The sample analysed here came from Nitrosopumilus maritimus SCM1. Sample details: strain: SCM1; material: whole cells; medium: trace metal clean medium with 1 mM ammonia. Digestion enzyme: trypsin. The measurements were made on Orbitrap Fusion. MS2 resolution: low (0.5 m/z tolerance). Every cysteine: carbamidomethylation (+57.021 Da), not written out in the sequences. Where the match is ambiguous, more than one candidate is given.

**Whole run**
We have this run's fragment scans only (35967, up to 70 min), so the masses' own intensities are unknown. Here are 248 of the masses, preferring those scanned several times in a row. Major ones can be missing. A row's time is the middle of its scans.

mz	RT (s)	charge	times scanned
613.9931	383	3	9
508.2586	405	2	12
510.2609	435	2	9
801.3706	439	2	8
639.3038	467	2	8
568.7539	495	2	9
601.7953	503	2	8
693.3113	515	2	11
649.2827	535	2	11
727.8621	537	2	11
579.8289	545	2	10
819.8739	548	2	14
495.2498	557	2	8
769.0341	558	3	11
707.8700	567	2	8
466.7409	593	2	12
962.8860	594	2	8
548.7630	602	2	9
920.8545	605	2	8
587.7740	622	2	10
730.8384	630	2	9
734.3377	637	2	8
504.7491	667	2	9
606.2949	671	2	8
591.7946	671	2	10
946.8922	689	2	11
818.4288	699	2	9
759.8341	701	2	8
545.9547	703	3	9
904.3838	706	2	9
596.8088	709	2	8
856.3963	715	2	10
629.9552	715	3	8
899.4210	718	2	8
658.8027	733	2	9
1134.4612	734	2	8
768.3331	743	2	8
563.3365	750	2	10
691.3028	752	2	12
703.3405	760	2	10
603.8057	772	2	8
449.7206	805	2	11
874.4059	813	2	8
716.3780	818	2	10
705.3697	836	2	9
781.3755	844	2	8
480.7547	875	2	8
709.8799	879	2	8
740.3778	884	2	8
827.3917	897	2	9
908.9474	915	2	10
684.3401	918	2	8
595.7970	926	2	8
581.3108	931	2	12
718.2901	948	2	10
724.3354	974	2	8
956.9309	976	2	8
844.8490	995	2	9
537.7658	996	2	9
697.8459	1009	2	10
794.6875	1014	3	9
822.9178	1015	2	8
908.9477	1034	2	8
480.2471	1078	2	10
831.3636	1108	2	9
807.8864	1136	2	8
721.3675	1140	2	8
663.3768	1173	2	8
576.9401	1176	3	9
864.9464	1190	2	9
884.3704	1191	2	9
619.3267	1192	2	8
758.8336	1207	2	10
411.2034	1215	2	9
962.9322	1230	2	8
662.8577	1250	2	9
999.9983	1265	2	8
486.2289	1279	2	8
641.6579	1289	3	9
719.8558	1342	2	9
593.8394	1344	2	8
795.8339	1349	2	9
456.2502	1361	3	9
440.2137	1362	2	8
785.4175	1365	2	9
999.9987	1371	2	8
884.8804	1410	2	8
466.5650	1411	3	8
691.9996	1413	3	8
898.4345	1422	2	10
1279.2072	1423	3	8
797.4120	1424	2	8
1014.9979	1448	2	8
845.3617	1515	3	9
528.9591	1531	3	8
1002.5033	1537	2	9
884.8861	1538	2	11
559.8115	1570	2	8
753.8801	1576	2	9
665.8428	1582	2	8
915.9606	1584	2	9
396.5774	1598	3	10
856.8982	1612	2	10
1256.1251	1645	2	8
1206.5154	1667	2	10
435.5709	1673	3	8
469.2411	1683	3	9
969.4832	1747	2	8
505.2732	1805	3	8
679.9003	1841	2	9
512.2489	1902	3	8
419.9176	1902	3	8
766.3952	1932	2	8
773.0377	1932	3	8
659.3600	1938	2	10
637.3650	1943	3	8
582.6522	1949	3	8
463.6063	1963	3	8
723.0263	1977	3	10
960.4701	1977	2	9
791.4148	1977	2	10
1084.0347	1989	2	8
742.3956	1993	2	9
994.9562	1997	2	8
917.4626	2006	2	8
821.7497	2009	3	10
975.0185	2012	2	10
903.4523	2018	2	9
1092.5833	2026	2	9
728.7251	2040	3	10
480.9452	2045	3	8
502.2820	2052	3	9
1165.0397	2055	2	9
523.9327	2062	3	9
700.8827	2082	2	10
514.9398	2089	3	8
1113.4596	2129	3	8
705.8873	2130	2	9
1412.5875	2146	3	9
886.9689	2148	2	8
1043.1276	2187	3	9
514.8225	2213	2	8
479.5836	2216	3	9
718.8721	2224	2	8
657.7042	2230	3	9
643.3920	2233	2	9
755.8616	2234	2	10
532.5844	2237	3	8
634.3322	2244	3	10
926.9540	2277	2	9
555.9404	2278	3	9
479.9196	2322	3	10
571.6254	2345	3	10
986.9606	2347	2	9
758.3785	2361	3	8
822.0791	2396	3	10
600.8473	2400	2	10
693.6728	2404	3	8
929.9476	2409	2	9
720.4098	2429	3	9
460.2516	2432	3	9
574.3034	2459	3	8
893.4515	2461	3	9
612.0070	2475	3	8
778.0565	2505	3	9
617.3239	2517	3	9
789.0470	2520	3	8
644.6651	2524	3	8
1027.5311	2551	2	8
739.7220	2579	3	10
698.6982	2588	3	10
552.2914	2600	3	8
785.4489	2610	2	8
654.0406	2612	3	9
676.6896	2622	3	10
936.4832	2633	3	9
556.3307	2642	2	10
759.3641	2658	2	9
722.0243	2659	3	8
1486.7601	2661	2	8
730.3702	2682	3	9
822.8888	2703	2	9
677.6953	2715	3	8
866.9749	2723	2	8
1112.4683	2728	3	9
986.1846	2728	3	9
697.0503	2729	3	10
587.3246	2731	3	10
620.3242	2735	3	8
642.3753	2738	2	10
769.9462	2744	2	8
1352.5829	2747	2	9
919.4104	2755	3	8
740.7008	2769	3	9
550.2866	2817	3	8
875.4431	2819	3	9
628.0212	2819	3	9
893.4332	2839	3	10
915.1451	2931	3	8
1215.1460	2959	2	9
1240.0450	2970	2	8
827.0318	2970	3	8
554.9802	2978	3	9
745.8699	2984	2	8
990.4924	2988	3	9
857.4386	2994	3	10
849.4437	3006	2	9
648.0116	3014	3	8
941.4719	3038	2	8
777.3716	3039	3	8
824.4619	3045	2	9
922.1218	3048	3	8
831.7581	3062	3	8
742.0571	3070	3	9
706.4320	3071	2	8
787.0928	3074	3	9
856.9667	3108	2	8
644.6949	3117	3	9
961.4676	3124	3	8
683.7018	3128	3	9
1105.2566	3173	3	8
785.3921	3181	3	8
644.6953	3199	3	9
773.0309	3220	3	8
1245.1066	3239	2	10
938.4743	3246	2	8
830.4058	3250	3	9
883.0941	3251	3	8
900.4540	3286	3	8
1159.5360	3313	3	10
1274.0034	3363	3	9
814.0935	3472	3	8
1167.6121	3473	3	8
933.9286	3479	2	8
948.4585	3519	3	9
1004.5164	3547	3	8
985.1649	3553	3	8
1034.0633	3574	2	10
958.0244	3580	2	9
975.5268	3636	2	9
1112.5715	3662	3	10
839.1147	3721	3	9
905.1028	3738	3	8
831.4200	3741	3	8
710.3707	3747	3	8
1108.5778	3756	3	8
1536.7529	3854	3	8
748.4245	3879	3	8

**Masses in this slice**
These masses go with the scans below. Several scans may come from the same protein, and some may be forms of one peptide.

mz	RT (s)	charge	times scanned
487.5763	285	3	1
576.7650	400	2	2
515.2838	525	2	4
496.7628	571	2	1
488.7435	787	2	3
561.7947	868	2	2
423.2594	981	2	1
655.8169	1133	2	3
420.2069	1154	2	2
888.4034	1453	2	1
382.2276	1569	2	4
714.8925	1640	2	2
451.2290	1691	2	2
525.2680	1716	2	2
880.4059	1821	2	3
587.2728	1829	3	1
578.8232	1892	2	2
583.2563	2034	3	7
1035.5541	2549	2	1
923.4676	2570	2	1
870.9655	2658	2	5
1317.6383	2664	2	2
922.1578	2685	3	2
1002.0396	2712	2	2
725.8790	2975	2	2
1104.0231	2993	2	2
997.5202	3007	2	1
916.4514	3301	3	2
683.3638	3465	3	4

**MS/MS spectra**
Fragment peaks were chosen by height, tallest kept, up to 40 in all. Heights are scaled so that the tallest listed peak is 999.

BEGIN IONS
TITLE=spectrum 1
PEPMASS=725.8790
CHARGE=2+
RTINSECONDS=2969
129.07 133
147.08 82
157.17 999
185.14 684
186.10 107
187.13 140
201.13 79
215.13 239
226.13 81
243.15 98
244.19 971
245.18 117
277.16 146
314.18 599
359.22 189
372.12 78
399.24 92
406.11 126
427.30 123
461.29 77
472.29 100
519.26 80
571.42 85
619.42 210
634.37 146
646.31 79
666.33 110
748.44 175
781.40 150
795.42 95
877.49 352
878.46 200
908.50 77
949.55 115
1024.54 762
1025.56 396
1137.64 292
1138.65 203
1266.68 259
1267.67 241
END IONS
ID: AIEIFEEFIDPK, 99%
Source protein: Tetratricopeptide TPR_2 repeat protein (Nmar_0681, A9A488)
Interpreted peaks:
147.08: y1 +K
244.19: y2 +P
359.22: y3 +D
472.29: y4 +I
619.42: y5 +F
748.44: y6 +E
877.49: y7 +E
1024.54: y8 +F
1137.64: y9 +I
1266.68: y10 +E
185.14: b2 +AI
314.18: b3 +E
427.30: b4 +I
129.07: y1-H2O
226.13: y2-H2O
157.17: a2
399.24: a4
878.46: y7 M+1
1025.56: y8 M+1
1138.65: y9 M+1
1267.67: y10 M+1

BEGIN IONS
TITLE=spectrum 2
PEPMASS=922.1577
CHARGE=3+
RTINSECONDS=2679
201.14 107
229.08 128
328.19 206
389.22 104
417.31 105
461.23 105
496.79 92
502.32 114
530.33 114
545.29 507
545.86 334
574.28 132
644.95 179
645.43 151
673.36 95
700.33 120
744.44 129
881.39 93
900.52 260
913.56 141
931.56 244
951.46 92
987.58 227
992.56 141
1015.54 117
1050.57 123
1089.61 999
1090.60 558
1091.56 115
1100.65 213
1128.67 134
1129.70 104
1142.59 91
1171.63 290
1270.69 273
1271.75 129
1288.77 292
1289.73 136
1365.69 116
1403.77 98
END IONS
ID: SSTIVTETTLLPGVYLPPVDTSTGTSK, 60%
Source protein: Fibronectin type III domain protein (Nmar_1040, A9A3K4), if the peptide is right
Interpreted peaks:
992.56: y10
496.79: y10++
1089.61: y11 +P
545.29: y11++
1365.69: y13 +YL
389.22: b4
1128.67: b11-H2O
700.33: b7-H2O or b14++
1090.60: y11 M+1
1129.70: b11-H2O M+1

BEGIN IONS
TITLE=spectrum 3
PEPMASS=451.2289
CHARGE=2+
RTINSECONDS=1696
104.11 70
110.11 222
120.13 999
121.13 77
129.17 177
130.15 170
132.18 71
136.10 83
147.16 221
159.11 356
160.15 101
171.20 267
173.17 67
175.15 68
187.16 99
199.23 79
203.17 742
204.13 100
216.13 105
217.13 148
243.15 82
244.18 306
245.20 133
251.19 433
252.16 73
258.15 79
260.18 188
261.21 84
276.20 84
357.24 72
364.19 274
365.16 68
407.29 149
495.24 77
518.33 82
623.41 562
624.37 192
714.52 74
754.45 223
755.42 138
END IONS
ID: FMSEFLK, 99%
Source protein: CCA-adding enzyme (cca, A9A3X8)
Interpreted peaks:
147.16: y1 +K
260.18: y2 +L
407.29: y3 +F
623.41: y5 +SE
754.45: y6 +M
495.24: b4
755.42: b6 +FL
129.17: y1-H2O
243.15: y2-NH3
518.33: y4-H2O
251.19: a2
104.11: imm(M)
624.37: y5 M+1

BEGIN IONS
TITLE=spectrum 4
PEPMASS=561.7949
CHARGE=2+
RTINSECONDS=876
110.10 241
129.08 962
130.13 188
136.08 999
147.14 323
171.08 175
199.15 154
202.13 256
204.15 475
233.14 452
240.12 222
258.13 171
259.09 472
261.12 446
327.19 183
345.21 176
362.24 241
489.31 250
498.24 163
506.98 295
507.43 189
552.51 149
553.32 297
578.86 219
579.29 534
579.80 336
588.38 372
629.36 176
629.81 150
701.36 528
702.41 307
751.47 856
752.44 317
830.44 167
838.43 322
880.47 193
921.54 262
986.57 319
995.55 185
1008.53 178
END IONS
ID: SNGIYGAEIAK, 99%
Source protein: CCA-adding enzyme (cca, A9A3X8)
Interpreted peaks:
147.14: y1 +K
588.38: y6
751.47: y7 +Y
921.54: y9 +GI
202.13: b2 +SN
259.09: b3 +G
129.08: y1-H2O
136.08: imm(Y)
752.44: y7 M+1

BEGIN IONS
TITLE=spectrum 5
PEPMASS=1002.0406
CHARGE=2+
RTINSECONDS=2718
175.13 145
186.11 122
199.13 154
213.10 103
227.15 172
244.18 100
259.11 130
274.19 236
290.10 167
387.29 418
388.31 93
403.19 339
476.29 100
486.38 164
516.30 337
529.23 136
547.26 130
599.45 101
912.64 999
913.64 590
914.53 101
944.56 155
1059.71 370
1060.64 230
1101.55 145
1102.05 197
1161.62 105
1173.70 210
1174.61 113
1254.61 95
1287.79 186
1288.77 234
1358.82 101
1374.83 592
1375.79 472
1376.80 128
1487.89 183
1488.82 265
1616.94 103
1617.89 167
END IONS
ID: ILCELSNNFPSELVIVR, 99%
Source protein: PEP-utilising enzyme mobile domain-containing protein (Nmar_0660, A9A3C7)
Interpreted peaks:
175.13: y1 +R
274.19: y2 +V
486.38: y4 +VI
599.45: y5 +L
912.64: y8 +PSE
1059.71: y9 +F
1173.70: y10 +N
1287.79: y11 +N
1374.83: y12 +S
1487.89: y13 +L
1616.94: y14 +E
227.15: b2 +IL
516.30: b4 +CE
944.56: b8
199.13: a2
387.29: y3 or b3
913.64: y8 M+1
1060.64: y9 M+1
1174.61: y10 M+1
1375.79: y12 M+1

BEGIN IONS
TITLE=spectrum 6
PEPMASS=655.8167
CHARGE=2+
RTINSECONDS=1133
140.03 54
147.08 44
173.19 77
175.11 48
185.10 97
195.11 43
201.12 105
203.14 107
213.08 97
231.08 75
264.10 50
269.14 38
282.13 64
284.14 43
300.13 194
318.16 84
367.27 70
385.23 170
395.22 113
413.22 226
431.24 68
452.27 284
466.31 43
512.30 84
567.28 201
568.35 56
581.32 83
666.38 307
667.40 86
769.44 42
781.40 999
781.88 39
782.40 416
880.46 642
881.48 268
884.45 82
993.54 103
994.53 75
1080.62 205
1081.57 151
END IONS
ID: ETSLVDVDYNR, 99%
Source protein: Tetratricopeptide TPR_2 repeat protein (Nmar_0681, A9A488)
Interpreted peaks:
175.11: y1 +R
452.27: y3 +YN
567.28: y4 +D
666.38: y5 +V
781.40: y6 +D
880.46: y7 +V
993.54: y8 +L
1080.62: y9 +S
231.08: b2 +ET
318.16: b3 +S
431.24: b4 +L
213.08: b2-H2O
300.13: b3-H2O
413.22: b4-H2O
512.30: b5-H2O
203.14: a2
568.35: y4 M+1
667.40: y5 M+1
881.48: y7 M+1
1081.57: y9 M+1

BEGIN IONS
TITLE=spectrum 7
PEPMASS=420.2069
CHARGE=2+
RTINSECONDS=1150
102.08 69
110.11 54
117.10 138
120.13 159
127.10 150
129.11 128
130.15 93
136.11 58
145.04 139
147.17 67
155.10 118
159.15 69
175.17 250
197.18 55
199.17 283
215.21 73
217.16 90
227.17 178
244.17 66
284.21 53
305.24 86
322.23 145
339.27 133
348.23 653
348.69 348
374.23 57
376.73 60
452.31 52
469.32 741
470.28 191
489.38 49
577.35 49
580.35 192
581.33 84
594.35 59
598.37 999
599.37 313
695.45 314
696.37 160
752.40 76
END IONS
ID: SGPEFFR, 99%
Source protein: CCA-adding enzyme (cca, A9A3X8)
Interpreted peaks:
175.17: y1 +R
322.23: y2 +F
469.32: y3 +F
598.37: y4 +E
695.45: y5 +P
348.23: y5++
752.40: y6 +G
376.73: y6++
145.04: b2 +SG
305.24: y2-NH3
452.31: y3-NH3
580.35: y4-H2O
339.27: y5-H2O++
127.10: b2-H2O
117.10: a2
120.13: imm(F)
470.28: y3 M+1
599.37: y4 M+1
696.37: y5 M+1

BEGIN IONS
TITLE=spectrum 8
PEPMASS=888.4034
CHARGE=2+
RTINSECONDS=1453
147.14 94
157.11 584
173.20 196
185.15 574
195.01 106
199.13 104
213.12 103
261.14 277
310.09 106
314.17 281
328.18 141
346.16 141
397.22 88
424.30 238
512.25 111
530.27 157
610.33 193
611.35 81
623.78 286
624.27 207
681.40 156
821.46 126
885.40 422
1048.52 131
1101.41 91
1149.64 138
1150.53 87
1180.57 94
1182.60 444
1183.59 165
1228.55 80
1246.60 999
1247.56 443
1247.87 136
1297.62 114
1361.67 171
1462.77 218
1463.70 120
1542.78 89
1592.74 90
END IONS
ID: AIETDPTYGM[+15.9949]AWYNK, 99%
Source protein: Tetratricopeptide TPR_2 repeat protein (Nmar_0681, A9A488)
Interpreted peaks:
147.14: y1 +K
261.14: y2 +N
424.30: y3 +Y
610.33: y4 +W
681.40: y5 +A
885.40: y7 +GM[+15.9949]
1048.52: y8 +Y
1149.64: y9 +T
1246.60: y10 +P
623.78: y10++
1361.67: y11 +D
1462.77: y12 +T
185.15: b2 +AI
314.17: b3 +E
530.27: b5 +TD
1228.55: y10-H2O
397.22: b4-H2O
512.25: b5-H2O
157.11: a2
611.35: y4 M+1
1150.53: y9 M+1
1247.56: y10 M+1
1463.70: y12 M+1

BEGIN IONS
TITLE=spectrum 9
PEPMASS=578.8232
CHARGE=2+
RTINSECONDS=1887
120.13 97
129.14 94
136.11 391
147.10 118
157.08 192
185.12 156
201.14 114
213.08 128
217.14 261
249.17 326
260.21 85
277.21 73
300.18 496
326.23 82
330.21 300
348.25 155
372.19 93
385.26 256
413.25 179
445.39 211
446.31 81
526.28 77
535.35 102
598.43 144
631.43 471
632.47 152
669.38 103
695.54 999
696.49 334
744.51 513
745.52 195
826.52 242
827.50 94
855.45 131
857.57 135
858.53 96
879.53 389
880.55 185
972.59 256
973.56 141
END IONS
ID: SPDIIWGQIK, 99%
Source protein: CCA-adding enzyme (cca, A9A3X8)
Interpreted peaks:
147.10: y1 +K
260.21: y2 +I
445.39: y4 +GQ
631.43: y5 +W
744.51: y6 +I
857.57: y7 +I
972.59: y8 +D
535.35: y9++ +P
185.12: b2 +SP
300.18: b3 +D
413.25: b4 +I
526.28: b5 +I
129.14: y1-H2O
879.53: b8-H2O
157.08: a2
385.26: a4
446.31: y4 M+1
632.47: y5 M+1
745.52: y6 M+1
858.53: y7 M+1
880.55: b8-H2O M+1
973.56: y8 M+1

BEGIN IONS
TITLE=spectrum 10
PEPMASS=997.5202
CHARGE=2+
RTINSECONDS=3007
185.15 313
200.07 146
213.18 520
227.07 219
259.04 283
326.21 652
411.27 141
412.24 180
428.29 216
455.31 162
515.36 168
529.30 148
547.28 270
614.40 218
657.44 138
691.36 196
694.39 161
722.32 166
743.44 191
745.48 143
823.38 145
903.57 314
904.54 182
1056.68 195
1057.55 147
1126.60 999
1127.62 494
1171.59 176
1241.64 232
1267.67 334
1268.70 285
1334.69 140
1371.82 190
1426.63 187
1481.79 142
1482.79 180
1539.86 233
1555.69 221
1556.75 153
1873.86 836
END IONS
ID: IVLIENADPGYDWLFTK, 99%
Source protein: PEP-utilising enzyme mobile domain-containing protein (Nmar_0660, A9A3C7)
Interpreted peaks:
694.39: y5
515.36: y8++ +GYD
1126.60: y9 +P
1241.64: y10 +D
1426.63: y12 +NA
1555.69: y13 +E
213.18: b2 +IV
326.21: b3 +L
185.15: a2
411.27: a4
1127.62: y9 M+1
1556.75: y13 M+1

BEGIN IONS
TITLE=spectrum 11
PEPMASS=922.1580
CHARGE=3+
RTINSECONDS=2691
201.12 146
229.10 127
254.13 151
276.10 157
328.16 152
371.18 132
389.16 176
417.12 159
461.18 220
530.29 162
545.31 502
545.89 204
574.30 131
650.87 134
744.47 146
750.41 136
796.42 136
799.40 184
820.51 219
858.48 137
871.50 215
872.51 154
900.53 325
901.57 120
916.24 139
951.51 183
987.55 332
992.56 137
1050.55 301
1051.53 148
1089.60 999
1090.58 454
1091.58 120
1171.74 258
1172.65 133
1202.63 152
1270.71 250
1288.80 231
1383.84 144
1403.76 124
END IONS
ID: SSTIVTETTLLPGVYLPPVDTSTGTSK, 60%
Source protein: Fibronectin type III domain protein (Nmar_1040, A9A3K4), if the peptide is right
Interpreted peaks:
796.42: y8
992.56: y10 +PV
1089.60: y11 +P
545.31: y11++
1202.63: y12 +L
276.10: b3 +SST
389.16: b4 +I
650.87: b13++
371.18: b4-H2O
916.24: prec-H2O+++
1090.58: y11 M+1

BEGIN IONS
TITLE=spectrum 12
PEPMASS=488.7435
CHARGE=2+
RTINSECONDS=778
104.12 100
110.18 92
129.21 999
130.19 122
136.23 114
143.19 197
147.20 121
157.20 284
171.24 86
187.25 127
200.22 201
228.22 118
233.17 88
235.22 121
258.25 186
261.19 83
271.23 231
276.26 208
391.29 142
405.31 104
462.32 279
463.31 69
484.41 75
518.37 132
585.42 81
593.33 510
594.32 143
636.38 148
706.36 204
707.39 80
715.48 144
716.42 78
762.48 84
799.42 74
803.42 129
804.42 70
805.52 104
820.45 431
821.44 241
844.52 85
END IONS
ID: GVNLMADEK, 99%
Source protein: Tetratricopeptide TPR_2 repeat protein (Nmar_0681, A9A488)
Interpreted peaks:
147.20: y1 +K
276.26: y2 +E
391.29: y3 +D
462.32: y4 +A
593.33: y5 +M
706.36: y6 +L
820.45: y7 +N
157.20: b2 +GV
271.23: b3 +N
258.25: y2-H2O
803.42: y7-NH3
129.21: a2
104.12: imm(M)
463.31: y4 M+1
594.32: y5 M+1
707.39: y6 M+1
804.42: y7-NH3 M+1
821.44: y7 M+1

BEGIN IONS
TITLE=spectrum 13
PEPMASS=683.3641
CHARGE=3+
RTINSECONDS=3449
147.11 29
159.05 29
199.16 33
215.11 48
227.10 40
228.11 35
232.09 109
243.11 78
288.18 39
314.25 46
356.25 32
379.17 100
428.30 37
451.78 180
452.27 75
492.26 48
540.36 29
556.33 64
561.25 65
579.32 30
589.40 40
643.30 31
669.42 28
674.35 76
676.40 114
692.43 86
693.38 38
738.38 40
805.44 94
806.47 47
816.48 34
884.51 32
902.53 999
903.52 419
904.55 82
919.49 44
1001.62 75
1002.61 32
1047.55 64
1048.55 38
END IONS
ID: ACFLSLLNQVPESLESLK, 99%
Source protein: Tetratricopeptide TPR_2 repeat protein (Nmar_0681, A9A488)
Interpreted peaks:
147.11: y1 +K
589.40: y5
676.40: y6 +S
902.53: y8 +PE
451.78: y8++
1001.62: y9 +V
232.09: b2 +AC
379.17: b3 +F
492.26: b4 +L
579.32: b5 +S
692.43: b6 +L
919.49: b8 +LN
1047.55: b9 +Q
884.51: y8-H2O
556.33: y10-H2O++
561.25: b5-H2O
674.35: b6-H2O
805.44: y7 or b7
693.38: b6 M+1
903.52: y8 M+1
1002.61: y9 M+1
1048.55: b9 M+1

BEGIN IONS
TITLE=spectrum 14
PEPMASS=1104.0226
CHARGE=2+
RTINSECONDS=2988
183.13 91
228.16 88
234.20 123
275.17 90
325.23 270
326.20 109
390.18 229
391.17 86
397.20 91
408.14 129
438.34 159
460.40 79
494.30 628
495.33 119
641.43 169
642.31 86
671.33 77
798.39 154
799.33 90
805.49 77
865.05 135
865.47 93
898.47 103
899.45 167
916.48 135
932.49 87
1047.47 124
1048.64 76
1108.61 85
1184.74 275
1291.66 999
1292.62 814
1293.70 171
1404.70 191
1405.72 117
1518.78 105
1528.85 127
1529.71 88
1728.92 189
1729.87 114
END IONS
ID: EYDAPLNLPFDQYFPYSK, 99%
Source protein: Fibronectin type III domain protein (Nmar_1040, A9A3K4)
Interpreted peaks:
234.20: y2 +SK
397.20: y3 +Y
494.30: y4 +P
641.43: y5 +F
932.49: y7 +QY
1047.47: y8 +D
1291.66: y10 +PF
1404.70: y11 +L
1518.78: y12 +N
1728.92: y14 +PL
865.05: y14++
408.14: b3 +EYD
916.48: b8
275.17: b2-H2O
390.18: b3-H2O
671.33: b6-H2O
898.47: b8-H2O
899.45: b8-NH3
391.17: b3-H2O M+1
495.33: y4 M+1
642.31: y5 M+1
1048.64: y8 M+1
1292.62: y10 M+1
1405.72: y11 M+1
1729.87: y14 M+1

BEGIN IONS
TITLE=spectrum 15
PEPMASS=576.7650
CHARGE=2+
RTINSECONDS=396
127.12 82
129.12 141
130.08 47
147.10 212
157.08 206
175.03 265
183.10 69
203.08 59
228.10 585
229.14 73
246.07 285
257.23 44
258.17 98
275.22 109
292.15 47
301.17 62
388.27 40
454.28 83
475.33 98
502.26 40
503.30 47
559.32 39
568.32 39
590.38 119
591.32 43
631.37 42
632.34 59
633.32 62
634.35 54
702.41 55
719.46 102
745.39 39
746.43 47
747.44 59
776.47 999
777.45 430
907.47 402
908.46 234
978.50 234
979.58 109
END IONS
ID: SSAMGEDSIQK, 99%
Source protein: PEP-utilising enzyme mobile domain-containing protein (Nmar_0660, A9A3C7)
Interpreted peaks:
275.22: y2 +QK
388.27: y3 +I
475.33: y4 +S
590.38: y5 +D
719.46: y6 +E
776.47: y7 +G
907.47: y8 +M
454.28: y8++
978.50: y9 +A
175.03: b2 +SS
246.07: b3 +A
129.12: y1-H2O
257.23: y2-H2O
258.17: y2-NH3
702.41: y6-NH3
157.08: b2-H2O
228.10: b3-H2O
747.44: b8-H2O
147.10: a2 or y1
591.32: y5 M+1
777.45: y7 M+1
908.46: y8 M+1
979.58: y9 M+1

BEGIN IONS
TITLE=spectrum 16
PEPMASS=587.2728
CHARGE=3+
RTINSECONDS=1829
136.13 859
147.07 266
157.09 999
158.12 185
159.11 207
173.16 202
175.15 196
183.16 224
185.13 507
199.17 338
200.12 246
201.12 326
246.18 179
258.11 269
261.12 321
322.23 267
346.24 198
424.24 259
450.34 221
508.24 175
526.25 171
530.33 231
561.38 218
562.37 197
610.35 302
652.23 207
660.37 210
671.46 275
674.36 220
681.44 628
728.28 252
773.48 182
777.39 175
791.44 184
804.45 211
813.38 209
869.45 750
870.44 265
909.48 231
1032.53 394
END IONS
Against scan 8, this peptide measures about 16.00 Da lighter. The peaks in common include scan 8's b2, b5, y1, y2, y3, y4 and y5. Moved by the same mass: that scan's y7 to 869.45, y8 to 1032.53.
ID: AIETDPTYGMAWYNK, 99%
Source protein: Tetratricopeptide TPR_2 repeat protein (Nmar_0681, A9A488)
Interpreted peaks:
147.07: y1 +K
261.12: y2 +N
424.24: y3 +Y
610.35: y4 +W
681.44: y5 +A
869.45: y7 +GM
1032.53: y8 +Y
185.13: b2 +AI
530.33: b5 +ETD
728.28: b7 +PT
157.09: a2
136.13: imm(Y)
159.11: imm(W)
870.44: y7 M+1

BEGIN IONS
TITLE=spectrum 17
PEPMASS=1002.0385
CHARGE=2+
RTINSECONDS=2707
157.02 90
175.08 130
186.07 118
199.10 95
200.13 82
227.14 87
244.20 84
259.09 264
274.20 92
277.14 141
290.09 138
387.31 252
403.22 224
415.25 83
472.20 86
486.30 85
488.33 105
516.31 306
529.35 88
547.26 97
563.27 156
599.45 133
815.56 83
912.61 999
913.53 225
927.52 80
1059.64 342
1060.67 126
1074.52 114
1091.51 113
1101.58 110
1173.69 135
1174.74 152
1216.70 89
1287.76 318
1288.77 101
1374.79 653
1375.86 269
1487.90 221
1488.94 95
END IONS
Same precursor as scan 5 and at about the same time. Shared peaks include that scan's y4, y5, y8, y9, y10, y11, y12 and y13.
ID: ILCELSNNFPSELVIVR, 99%
Source protein: PEP-utilising enzyme mobile domain-containing protein (Nmar_0660, A9A3C7)
Interpreted peaks:
175.08: y1 +R
274.20: y2 +V
486.30: y4 +VI
599.45: y5 +L
815.56: y7 +SE
912.61: y8 +P
1059.64: y9 +F
1173.69: y10 +N
1287.76: y11 +N
1374.79: y12 +S
1487.90: y13 +L
227.14: b2 +IL
516.31: b4 +CE
1091.51: b9
927.52: b8-NH3
1074.52: b9-NH3
199.10: a2
488.33: a4
387.31: y3 or b3
913.53: y8 M+1
1060.67: y9 M+1
1288.77: y11 M+1
1375.86: y12 M+1
1488.94: y13 M+1

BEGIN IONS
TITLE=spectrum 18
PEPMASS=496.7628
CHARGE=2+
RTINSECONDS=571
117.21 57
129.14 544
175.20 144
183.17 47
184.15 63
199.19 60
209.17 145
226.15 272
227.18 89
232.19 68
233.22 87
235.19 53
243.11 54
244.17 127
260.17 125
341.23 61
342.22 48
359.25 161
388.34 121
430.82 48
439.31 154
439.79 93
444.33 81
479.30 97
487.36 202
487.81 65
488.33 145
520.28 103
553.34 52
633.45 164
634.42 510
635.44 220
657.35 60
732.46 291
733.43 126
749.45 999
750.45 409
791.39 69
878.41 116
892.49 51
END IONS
ID: DKDFVNVR, 99%
Source protein: Tetratricopeptide TPR_2 repeat protein (Nmar_0681, A9A488)
Interpreted peaks:
175.20: y1 +R
388.34: y3 +NV
487.36: y4 +V
634.42: y5 +F
749.45: y6 +D
439.31: y7++ +K
244.17: b2 +DK
359.25: b3 +D
732.46: y6-NH3
226.15: b2-H2O
341.23: b3-H2O
487.81: prec-H2O++
635.44: y5 M+1
733.43: y6-NH3 M+1
750.45: y6 M+1

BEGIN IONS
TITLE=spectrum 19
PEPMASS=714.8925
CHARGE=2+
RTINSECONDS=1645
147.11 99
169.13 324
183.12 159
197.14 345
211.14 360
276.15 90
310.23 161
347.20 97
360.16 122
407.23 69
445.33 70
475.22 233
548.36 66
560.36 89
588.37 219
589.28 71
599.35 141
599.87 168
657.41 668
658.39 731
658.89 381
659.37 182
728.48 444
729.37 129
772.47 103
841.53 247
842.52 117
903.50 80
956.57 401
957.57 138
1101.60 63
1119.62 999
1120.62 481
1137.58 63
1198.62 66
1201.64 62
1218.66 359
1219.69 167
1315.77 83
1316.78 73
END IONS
ID: IPVYDLAPNVAEK, 99%
Source protein: Tetratricopeptide TPR_2 repeat protein (Nmar_0681, A9A488)
Interpreted peaks:
147.11: y1 +K
276.15: y2 +E
347.20: y3 +A
657.41: y6 +PNV
728.48: y7 +A
841.53: y8 +L
956.57: y9 +D
1119.62: y10 +Y
1218.66: y11 +V
1315.77: y12 +P
658.39: y12++
211.14: b2 +IP
310.23: b3 +V
588.37: b5 +YD
772.47: b7 +LA
1101.60: y10-H2O
1201.64: y11-NH3
183.12: a2
445.33: a4
560.36: y5 or a5
589.28: b5 M+1
729.37: y7 M+1
842.52: y8 M+1
957.57: y9 M+1
1120.62: y10 M+1
1219.69: y11 M+1
1316.78: y12 M+1

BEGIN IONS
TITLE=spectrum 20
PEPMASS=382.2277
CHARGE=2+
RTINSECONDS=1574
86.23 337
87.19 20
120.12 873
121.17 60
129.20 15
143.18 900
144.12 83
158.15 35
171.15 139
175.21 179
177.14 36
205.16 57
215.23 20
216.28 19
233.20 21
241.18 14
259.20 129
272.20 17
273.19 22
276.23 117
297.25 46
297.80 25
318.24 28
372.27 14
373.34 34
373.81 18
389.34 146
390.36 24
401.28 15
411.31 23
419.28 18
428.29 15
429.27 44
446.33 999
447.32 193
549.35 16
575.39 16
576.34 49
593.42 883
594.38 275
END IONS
ID: GLFGITR, 99%
Source protein: Tetratricopeptide TPR_2 repeat protein (Nmar_0681, A9A488)
Interpreted peaks:
175.21: y1 +R
276.23: y2 +T
389.34: y3 +I
446.33: y4 +G
593.42: y5 +F
297.25: y5++
171.15: b2 +GL
318.24: b3 +F
158.15: y1-NH3
259.20: y2-NH3
429.27: y4-NH3
576.34: y5-NH3
143.18: a2
373.34: prec-H2O++
86.23: imm(L/I)
120.12: imm(F)
390.36: y3 M+1
447.32: y4 M+1
594.38: y5 M+1

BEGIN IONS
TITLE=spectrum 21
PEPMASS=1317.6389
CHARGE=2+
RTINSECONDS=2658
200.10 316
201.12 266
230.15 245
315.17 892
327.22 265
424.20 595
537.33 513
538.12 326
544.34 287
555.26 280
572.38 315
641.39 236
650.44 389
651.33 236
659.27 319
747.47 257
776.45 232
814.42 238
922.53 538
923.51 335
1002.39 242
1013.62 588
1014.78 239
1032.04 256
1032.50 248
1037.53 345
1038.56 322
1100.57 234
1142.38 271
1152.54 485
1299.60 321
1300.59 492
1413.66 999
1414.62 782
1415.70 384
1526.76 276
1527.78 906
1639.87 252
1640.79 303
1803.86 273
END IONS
ID: SLNIGSPYYIINFDDGTNTDSVTK, 90%
Source protein: PEP-utilising enzyme mobile domain-containing protein (Nmar_0660, A9A3C7)
Interpreted peaks:
922.53: y9
1037.53: y10 +D
1152.54: y11 +D
1299.60: y12 +F
1413.66: y13 +N
1526.76: y14 +I
1639.87: y15 +I
1032.04: y18++ +PYY
315.17: b3 +SLN
572.38: b6 +IGS
230.15: y2-H2O
747.47: y7-NH3
555.26: b6-NH3
814.42: b8-H2O
544.34: a6
641.39: a7
650.44: y6 or y12++
923.51: y9 M+1
1414.62: y13 M+1
1640.79: y15 M+1

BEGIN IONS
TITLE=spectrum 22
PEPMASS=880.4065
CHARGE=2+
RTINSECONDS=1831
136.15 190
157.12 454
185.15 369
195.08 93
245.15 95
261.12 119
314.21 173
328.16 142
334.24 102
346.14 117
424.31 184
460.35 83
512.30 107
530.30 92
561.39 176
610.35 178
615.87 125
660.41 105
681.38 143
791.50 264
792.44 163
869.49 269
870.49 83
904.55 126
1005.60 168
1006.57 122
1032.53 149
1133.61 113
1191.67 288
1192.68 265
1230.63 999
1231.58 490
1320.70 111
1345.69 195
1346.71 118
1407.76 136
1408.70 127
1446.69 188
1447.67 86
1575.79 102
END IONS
The same neutral mass as scan 16, in a different charge state and at about the same time. The peaks in common include that scan's b2, b5, y2, y3, y4, y5, y7 and y8.
ID: AIETDPTYGMAWYNK, 99%
Source protein: Tetratricopeptide TPR_2 repeat protein (Nmar_0681, A9A488)
Interpreted peaks:
261.12: y2 +NK
424.31: y3 +Y
610.35: y4 +W
681.38: y5 +A
869.49: y7 +GM
1032.53: y8 +Y
1133.61: y9 +T
1230.63: y10 +P
615.87: y10++
1345.69: y11 +D
1446.69: y12 +T
1575.79: y13 +E
185.15: b2 +AI
314.21: b3 +E
530.30: b5 +TD
512.30: b5-H2O
157.12: a2
136.15: imm(Y)
870.49: y7 M+1
1231.58: y10 M+1
1346.71: y11 M+1
1447.67: y12 M+1

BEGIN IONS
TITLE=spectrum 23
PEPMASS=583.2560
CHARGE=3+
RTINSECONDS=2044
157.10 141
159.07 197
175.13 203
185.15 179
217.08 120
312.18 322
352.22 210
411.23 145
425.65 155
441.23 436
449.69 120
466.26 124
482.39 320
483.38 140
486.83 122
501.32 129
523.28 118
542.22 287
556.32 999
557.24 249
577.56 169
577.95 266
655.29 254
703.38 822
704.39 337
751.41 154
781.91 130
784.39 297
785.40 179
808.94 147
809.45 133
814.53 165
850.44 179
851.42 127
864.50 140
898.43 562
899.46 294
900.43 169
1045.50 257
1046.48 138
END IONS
ID: SGEHMIENFFDEHR, 99%
Source protein: Tetratricopeptide TPR_2 repeat protein (Nmar_0681, A9A488)
Interpreted peaks:
175.13: y1 +R
312.18: y2 +H
441.23: y3 +E
556.32: y4 +D
703.38: y5 +F
352.22: y5++
850.44: y6 +F
411.23: b4
542.22: b5 +M
655.29: b6 +I
784.39: b7 +E
898.43: b8 +N
449.69: b8++
1045.50: b9 +F
523.28: b9++
577.56: prec-H2O+++
557.24: y4 M+1
704.39: y5 M+1
785.40: b7 M+1
899.46: b8 M+1
1046.48: b9 M+1

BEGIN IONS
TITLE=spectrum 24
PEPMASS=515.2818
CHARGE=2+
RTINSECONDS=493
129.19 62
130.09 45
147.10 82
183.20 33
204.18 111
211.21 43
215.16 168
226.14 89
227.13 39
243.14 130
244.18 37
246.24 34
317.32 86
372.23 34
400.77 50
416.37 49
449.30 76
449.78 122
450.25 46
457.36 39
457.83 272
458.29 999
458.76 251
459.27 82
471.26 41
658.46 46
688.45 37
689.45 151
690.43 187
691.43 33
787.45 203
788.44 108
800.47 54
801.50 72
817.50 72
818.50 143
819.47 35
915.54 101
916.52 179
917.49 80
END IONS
ID: IEENQVIGK, 99%
Source protein: CCA-adding enzyme (cca, A9A3X8)
Interpreted peaks:
147.10: y1 +K
204.18: y2 +G
317.32: y3 +I
416.37: y4 +V
658.46: y6 +NQ
787.45: y7 +E
916.52: y8 +E
243.14: b2 +IE
372.23: b3 +E
129.19: y1-H2O
449.78: y8-H2O++
226.14: b2-NH3
215.16: a2
458.29: a4 or y8++
788.44: y7 M+1
917.49: y8 M+1

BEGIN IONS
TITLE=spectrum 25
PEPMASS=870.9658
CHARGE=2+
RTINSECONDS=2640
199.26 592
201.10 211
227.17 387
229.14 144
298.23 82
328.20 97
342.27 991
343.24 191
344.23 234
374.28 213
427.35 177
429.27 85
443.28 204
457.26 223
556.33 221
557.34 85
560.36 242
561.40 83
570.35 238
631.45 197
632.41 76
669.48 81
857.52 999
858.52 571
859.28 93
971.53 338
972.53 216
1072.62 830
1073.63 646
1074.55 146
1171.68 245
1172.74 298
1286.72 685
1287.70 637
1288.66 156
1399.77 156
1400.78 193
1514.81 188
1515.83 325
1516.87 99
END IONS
ID: ILDIDVTNPEAWNLK, 99%
Source protein: Tetratricopeptide TPR_2 repeat protein (Nmar_0681, A9A488)
Interpreted peaks:
374.28: y3 +NLK
560.36: y4 +W
631.45: y5 +A
857.52: y7 +PE
429.27: y7++
971.53: y8 +N
1072.62: y9 +T
1171.68: y10 +V
1286.72: y11 +D
1399.77: y12 +I
1514.81: y13 +D
227.17: b2 +IL
342.27: b3 +D
570.35: b5 +ID
669.48: b6 +V
199.26: a2
427.35: a4
561.40: y4 M+1
632.41: y5 M+1
858.52: y7 M+1
972.53: y8 M+1
1073.63: y9 M+1
1287.70: y11 M+1

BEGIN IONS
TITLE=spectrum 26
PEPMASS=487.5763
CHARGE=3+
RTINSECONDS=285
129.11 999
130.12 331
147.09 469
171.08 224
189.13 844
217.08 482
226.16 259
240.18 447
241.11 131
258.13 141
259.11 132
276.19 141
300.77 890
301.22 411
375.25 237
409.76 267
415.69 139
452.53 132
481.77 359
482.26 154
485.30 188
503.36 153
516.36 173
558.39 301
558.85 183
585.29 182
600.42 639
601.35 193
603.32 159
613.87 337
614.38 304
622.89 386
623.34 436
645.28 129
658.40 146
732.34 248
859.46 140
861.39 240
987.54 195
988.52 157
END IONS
ID: SEEKEEEPKVEK, 99%
Source protein: Tetratricopeptide TPR_2 repeat protein (Nmar_0681, A9A488)
Interpreted peaks:
147.09: y1 +K
276.19: y2 +E
375.25: y3 +V
503.36: y4 +K
600.42: y5 +P
300.77: y5++
987.54: y8 +EEE
558.39: y9++ +K
622.89: y10++ +E
415.69: y10+++
217.08: b2 +SE
603.32: b5 +EKE
732.34: b6 +E
861.39: b7 +E
129.11: y1-H2O
258.13: y2-H2O
585.29: b5-H2O
189.13: a2
485.30: y4-H2O or y8-H2O++
481.77: prec-H2O+++
601.35: y5 M+1

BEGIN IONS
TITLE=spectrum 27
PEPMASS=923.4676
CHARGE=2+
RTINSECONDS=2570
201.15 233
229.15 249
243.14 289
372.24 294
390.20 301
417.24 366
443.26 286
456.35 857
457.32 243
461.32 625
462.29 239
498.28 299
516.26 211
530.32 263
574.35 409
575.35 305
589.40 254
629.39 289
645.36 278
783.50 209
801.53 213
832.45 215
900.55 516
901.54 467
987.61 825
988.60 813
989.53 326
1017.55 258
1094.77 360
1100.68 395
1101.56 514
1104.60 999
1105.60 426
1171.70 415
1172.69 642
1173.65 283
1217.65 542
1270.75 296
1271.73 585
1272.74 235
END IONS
ID: EVASELISTDGTLLHFN, 99%
Source protein: CCA-adding enzyme (cca, A9A3X8)
Interpreted peaks:
417.24: y3 +HFN
530.32: y4 +L
801.53: y7 +GTL
1017.55: y9 +TD
1104.60: y10 +S
1217.65: y11 +I
229.15: b2 +EV
516.26: b5 +ASE
629.39: b6 +L
783.50: y7-H2O
498.28: b5-H2O
201.15: a2
1105.60: y10 M+1

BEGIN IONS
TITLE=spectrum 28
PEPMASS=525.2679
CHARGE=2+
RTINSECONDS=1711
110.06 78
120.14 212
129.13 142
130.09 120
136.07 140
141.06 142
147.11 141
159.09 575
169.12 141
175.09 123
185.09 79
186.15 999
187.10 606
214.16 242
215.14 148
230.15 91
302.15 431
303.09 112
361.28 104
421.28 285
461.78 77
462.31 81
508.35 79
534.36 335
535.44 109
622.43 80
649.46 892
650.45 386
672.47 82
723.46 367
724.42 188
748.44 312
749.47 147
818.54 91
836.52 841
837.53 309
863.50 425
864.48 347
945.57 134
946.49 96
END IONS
ID: DADVDIFVR, 99%
Source protein: CCA-adding enzyme (cca, A9A3X8)
Interpreted peaks:
175.09: y1 +R
421.28: y3 +FV
534.36: y4 +I
649.46: y5 +D
748.44: y6 +V
863.50: y7 +D
302.15: b3 +DAD
169.12: b2-H2O
159.09: a2
120.14: imm(F)
535.44: y4 M+1
650.45: y5 M+1
749.47: y6 M+1

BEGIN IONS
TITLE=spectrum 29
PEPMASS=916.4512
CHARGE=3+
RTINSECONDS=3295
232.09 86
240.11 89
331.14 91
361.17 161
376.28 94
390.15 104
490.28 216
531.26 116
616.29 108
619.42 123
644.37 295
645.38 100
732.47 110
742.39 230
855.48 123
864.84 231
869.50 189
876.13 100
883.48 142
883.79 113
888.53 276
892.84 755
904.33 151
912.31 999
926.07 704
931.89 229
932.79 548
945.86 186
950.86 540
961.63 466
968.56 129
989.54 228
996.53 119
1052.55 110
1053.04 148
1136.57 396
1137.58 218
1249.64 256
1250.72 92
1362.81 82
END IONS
ID: CAELGLPAAIGCGDILFEQLENTQK, 99%
Source protein: PEP-utilising enzyme mobile domain-containing protein (Nmar_0660, A9A3C7)
Interpreted peaks:
376.28: y3 +TQK
490.28: y4 +N
619.42: y5 +E
732.47: y6 +L
989.54: y8 +EQ
1136.57: y9 +F
1249.64: y10 +L
1362.81: y11 +I
932.79: y16++
1052.55: y19++ +PAA
232.09: b2 +CA
361.17: b3 +E
531.26: b5 +LG
644.37: b6 +L
883.48: b9 +PAA
996.53: b10 +I
855.48: a9
968.56: y17++ or a10
645.38: b6 M+1
1250.72: y10 M+1

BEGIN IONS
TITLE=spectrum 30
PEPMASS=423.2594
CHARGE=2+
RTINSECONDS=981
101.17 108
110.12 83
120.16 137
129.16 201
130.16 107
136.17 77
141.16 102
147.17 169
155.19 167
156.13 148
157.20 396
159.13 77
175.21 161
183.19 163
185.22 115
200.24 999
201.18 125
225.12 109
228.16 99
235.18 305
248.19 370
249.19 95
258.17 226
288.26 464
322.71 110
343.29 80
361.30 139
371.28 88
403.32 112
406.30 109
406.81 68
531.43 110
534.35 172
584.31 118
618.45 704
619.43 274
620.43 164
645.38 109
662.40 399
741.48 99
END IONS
ID: NISGLITK, 99%
Source protein: PEP-utilising enzyme mobile domain-containing protein (Nmar_0660, A9A3C7)
Interpreted peaks:
147.17: y1 +K
248.19: y2 +T
361.30: y3 +I
531.43: y5 +GL
618.45: y6 +S
228.16: b2 +NI
129.16: y1-H2O
343.29: y3-H2O
200.24: a2
619.43: y6 M+1

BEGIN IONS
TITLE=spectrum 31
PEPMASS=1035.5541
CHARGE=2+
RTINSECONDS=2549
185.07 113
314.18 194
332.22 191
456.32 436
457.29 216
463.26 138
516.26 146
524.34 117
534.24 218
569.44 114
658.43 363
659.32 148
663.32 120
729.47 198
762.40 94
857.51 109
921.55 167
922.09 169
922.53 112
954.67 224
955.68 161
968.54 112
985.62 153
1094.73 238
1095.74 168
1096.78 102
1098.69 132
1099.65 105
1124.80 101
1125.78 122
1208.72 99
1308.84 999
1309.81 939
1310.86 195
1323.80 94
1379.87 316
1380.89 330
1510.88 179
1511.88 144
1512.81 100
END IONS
ID: EVPSFMAPIIQQAPESVVK, 99%
Source protein: TENA/THI-4 domain protein (Nmar_0288, A9A400)
Interpreted peaks:
658.43: y6
729.47: y7 +A
857.51: y8 +Q
985.62: y9 +Q
1098.69: y10 +I
1308.84: y12 +PI
1379.87: y13 +A
1510.88: y14 +M
921.55: y17++ +PSF
762.40: b7
968.54: y9-NH3
1323.80: b12-H2O
663.32: a6
659.32: y6 M+1
1099.65: y10 M+1
1309.81: y12 M+1
1380.89: y13 M+1
1511.88: y14 M+1

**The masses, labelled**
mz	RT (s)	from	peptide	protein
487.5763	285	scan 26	SEEKEEEPKVEK	Tetratricopeptide TPR_2 repeat protein (A9A488)
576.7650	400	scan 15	SSAMGEDSIQK	PEP-utilising enzyme mobile domain-containing protein (A9A3C7)
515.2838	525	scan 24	IEENQVIGK	cca
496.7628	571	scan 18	DKDFVNVR	Tetratricopeptide TPR_2 repeat protein (A9A488)
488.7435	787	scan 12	GVNLMADEK	Tetratricopeptide TPR_2 repeat protein (A9A488)
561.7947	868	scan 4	SNGIYGAEIAK	cca
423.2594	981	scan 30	NISGLITK	PEP-utilising enzyme mobile domain-containing protein (A9A3C7)
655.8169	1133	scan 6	ETSLVDVDYNR	Tetratricopeptide TPR_2 repeat protein (A9A488)
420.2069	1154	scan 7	SGPEFFR	cca
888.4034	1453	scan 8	AIETDPTYGM[+15.9949]AWYNK	Tetratricopeptide TPR_2 repeat protein (A9A488)
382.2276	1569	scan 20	GLFGITR	Tetratricopeptide TPR_2 repeat protein (A9A488)
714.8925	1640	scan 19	IPVYDLAPNVAEK	Tetratricopeptide TPR_2 repeat protein (A9A488)
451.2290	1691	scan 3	FMSEFLK	cca
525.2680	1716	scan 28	DADVDIFVR	cca
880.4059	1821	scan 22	AIETDPTYGMAWYNK	Tetratricopeptide TPR_2 repeat protein (A9A488)
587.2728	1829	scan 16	AIETDPTYGMAWYNK	Tetratricopeptide TPR_2 repeat protein (A9A488)
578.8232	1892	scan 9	SPDIIWGQIK	cca
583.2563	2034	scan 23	SGEHMIENFFDEHR	Tetratricopeptide TPR_2 repeat protein (A9A488)
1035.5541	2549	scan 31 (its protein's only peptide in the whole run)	EVPSFMAPIIQQAPESVVK	TENA/THI-4 domain protein (A9A400) (rests on one peptide)
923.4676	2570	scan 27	EVASELISTDGTLLHFN	cca
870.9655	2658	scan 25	ILDIDVTNPEAWNLK	Tetratricopeptide TPR_2 repeat protein (A9A488)
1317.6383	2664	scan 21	SLNIGSPYYIINFDDGTNTDSVTK	PEP-utilising enzyme mobile domain-containing protein (A9A3C7)
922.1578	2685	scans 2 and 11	SSTIVTETTLLPGVYLPPVDTSTGTSK (uncertain)	Fibronectin type III domain protein (A9A3K4), if the peptide is right
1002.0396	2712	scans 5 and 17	ILCELSNNFPSELVIVR	PEP-utilising enzyme mobile domain-containing protein (A9A3C7)
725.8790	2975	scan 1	AIEIFEEFIDPK	Tetratricopeptide TPR_2 repeat protein (A9A488)
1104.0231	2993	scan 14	EYDAPLNLPFDQYFPYSK	Fibronectin type III domain protein (A9A3K4)
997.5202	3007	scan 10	IVLIENADPGYDWLFTK	PEP-utilising enzyme mobile domain-containing protein (A9A3C7)
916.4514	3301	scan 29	CAELGLPAAIGCGDILFEQLENTQK	PEP-utilising enzyme mobile domain-containing protein (A9A3C7)
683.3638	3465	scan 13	ACFLSLLNQVPESLESLK	Tetratricopeptide TPR_2 repeat protein (A9A488)

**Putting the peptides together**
- Scans 1, 6, 8, 12, 13, 16, 18, 19, 20, 22, 23, 25 and 26: 11 peptides of Tetratricopeptide TPR_2 repeat protein (Nmar_0681, A9A488). These scans cover residues 11-22, 26-36, 43-51, 96-110, 130-162, 178-185, 248-260, 267-273, 305-316 and 318-331 of its 375 residues.
- Scans 3, 4, 7, 9, 24, 27 and 28: 7 peptides of CCA-adding enzyme (cca, A9A3X8). These scans cover residues 61-69, 163-173, 201-209, 284-293, 341-347, 387-393 and 427-443 of its 443 residues.
- Scans 5, 10, 15, 17, 21, 29 and 30: 6 peptides of PEP-utilising enzyme mobile domain-containing protein (Nmar_0660, A9A3C7). These scans cover residues 51-78, 140-163, 720-744 and 756-780 of its 815 residues.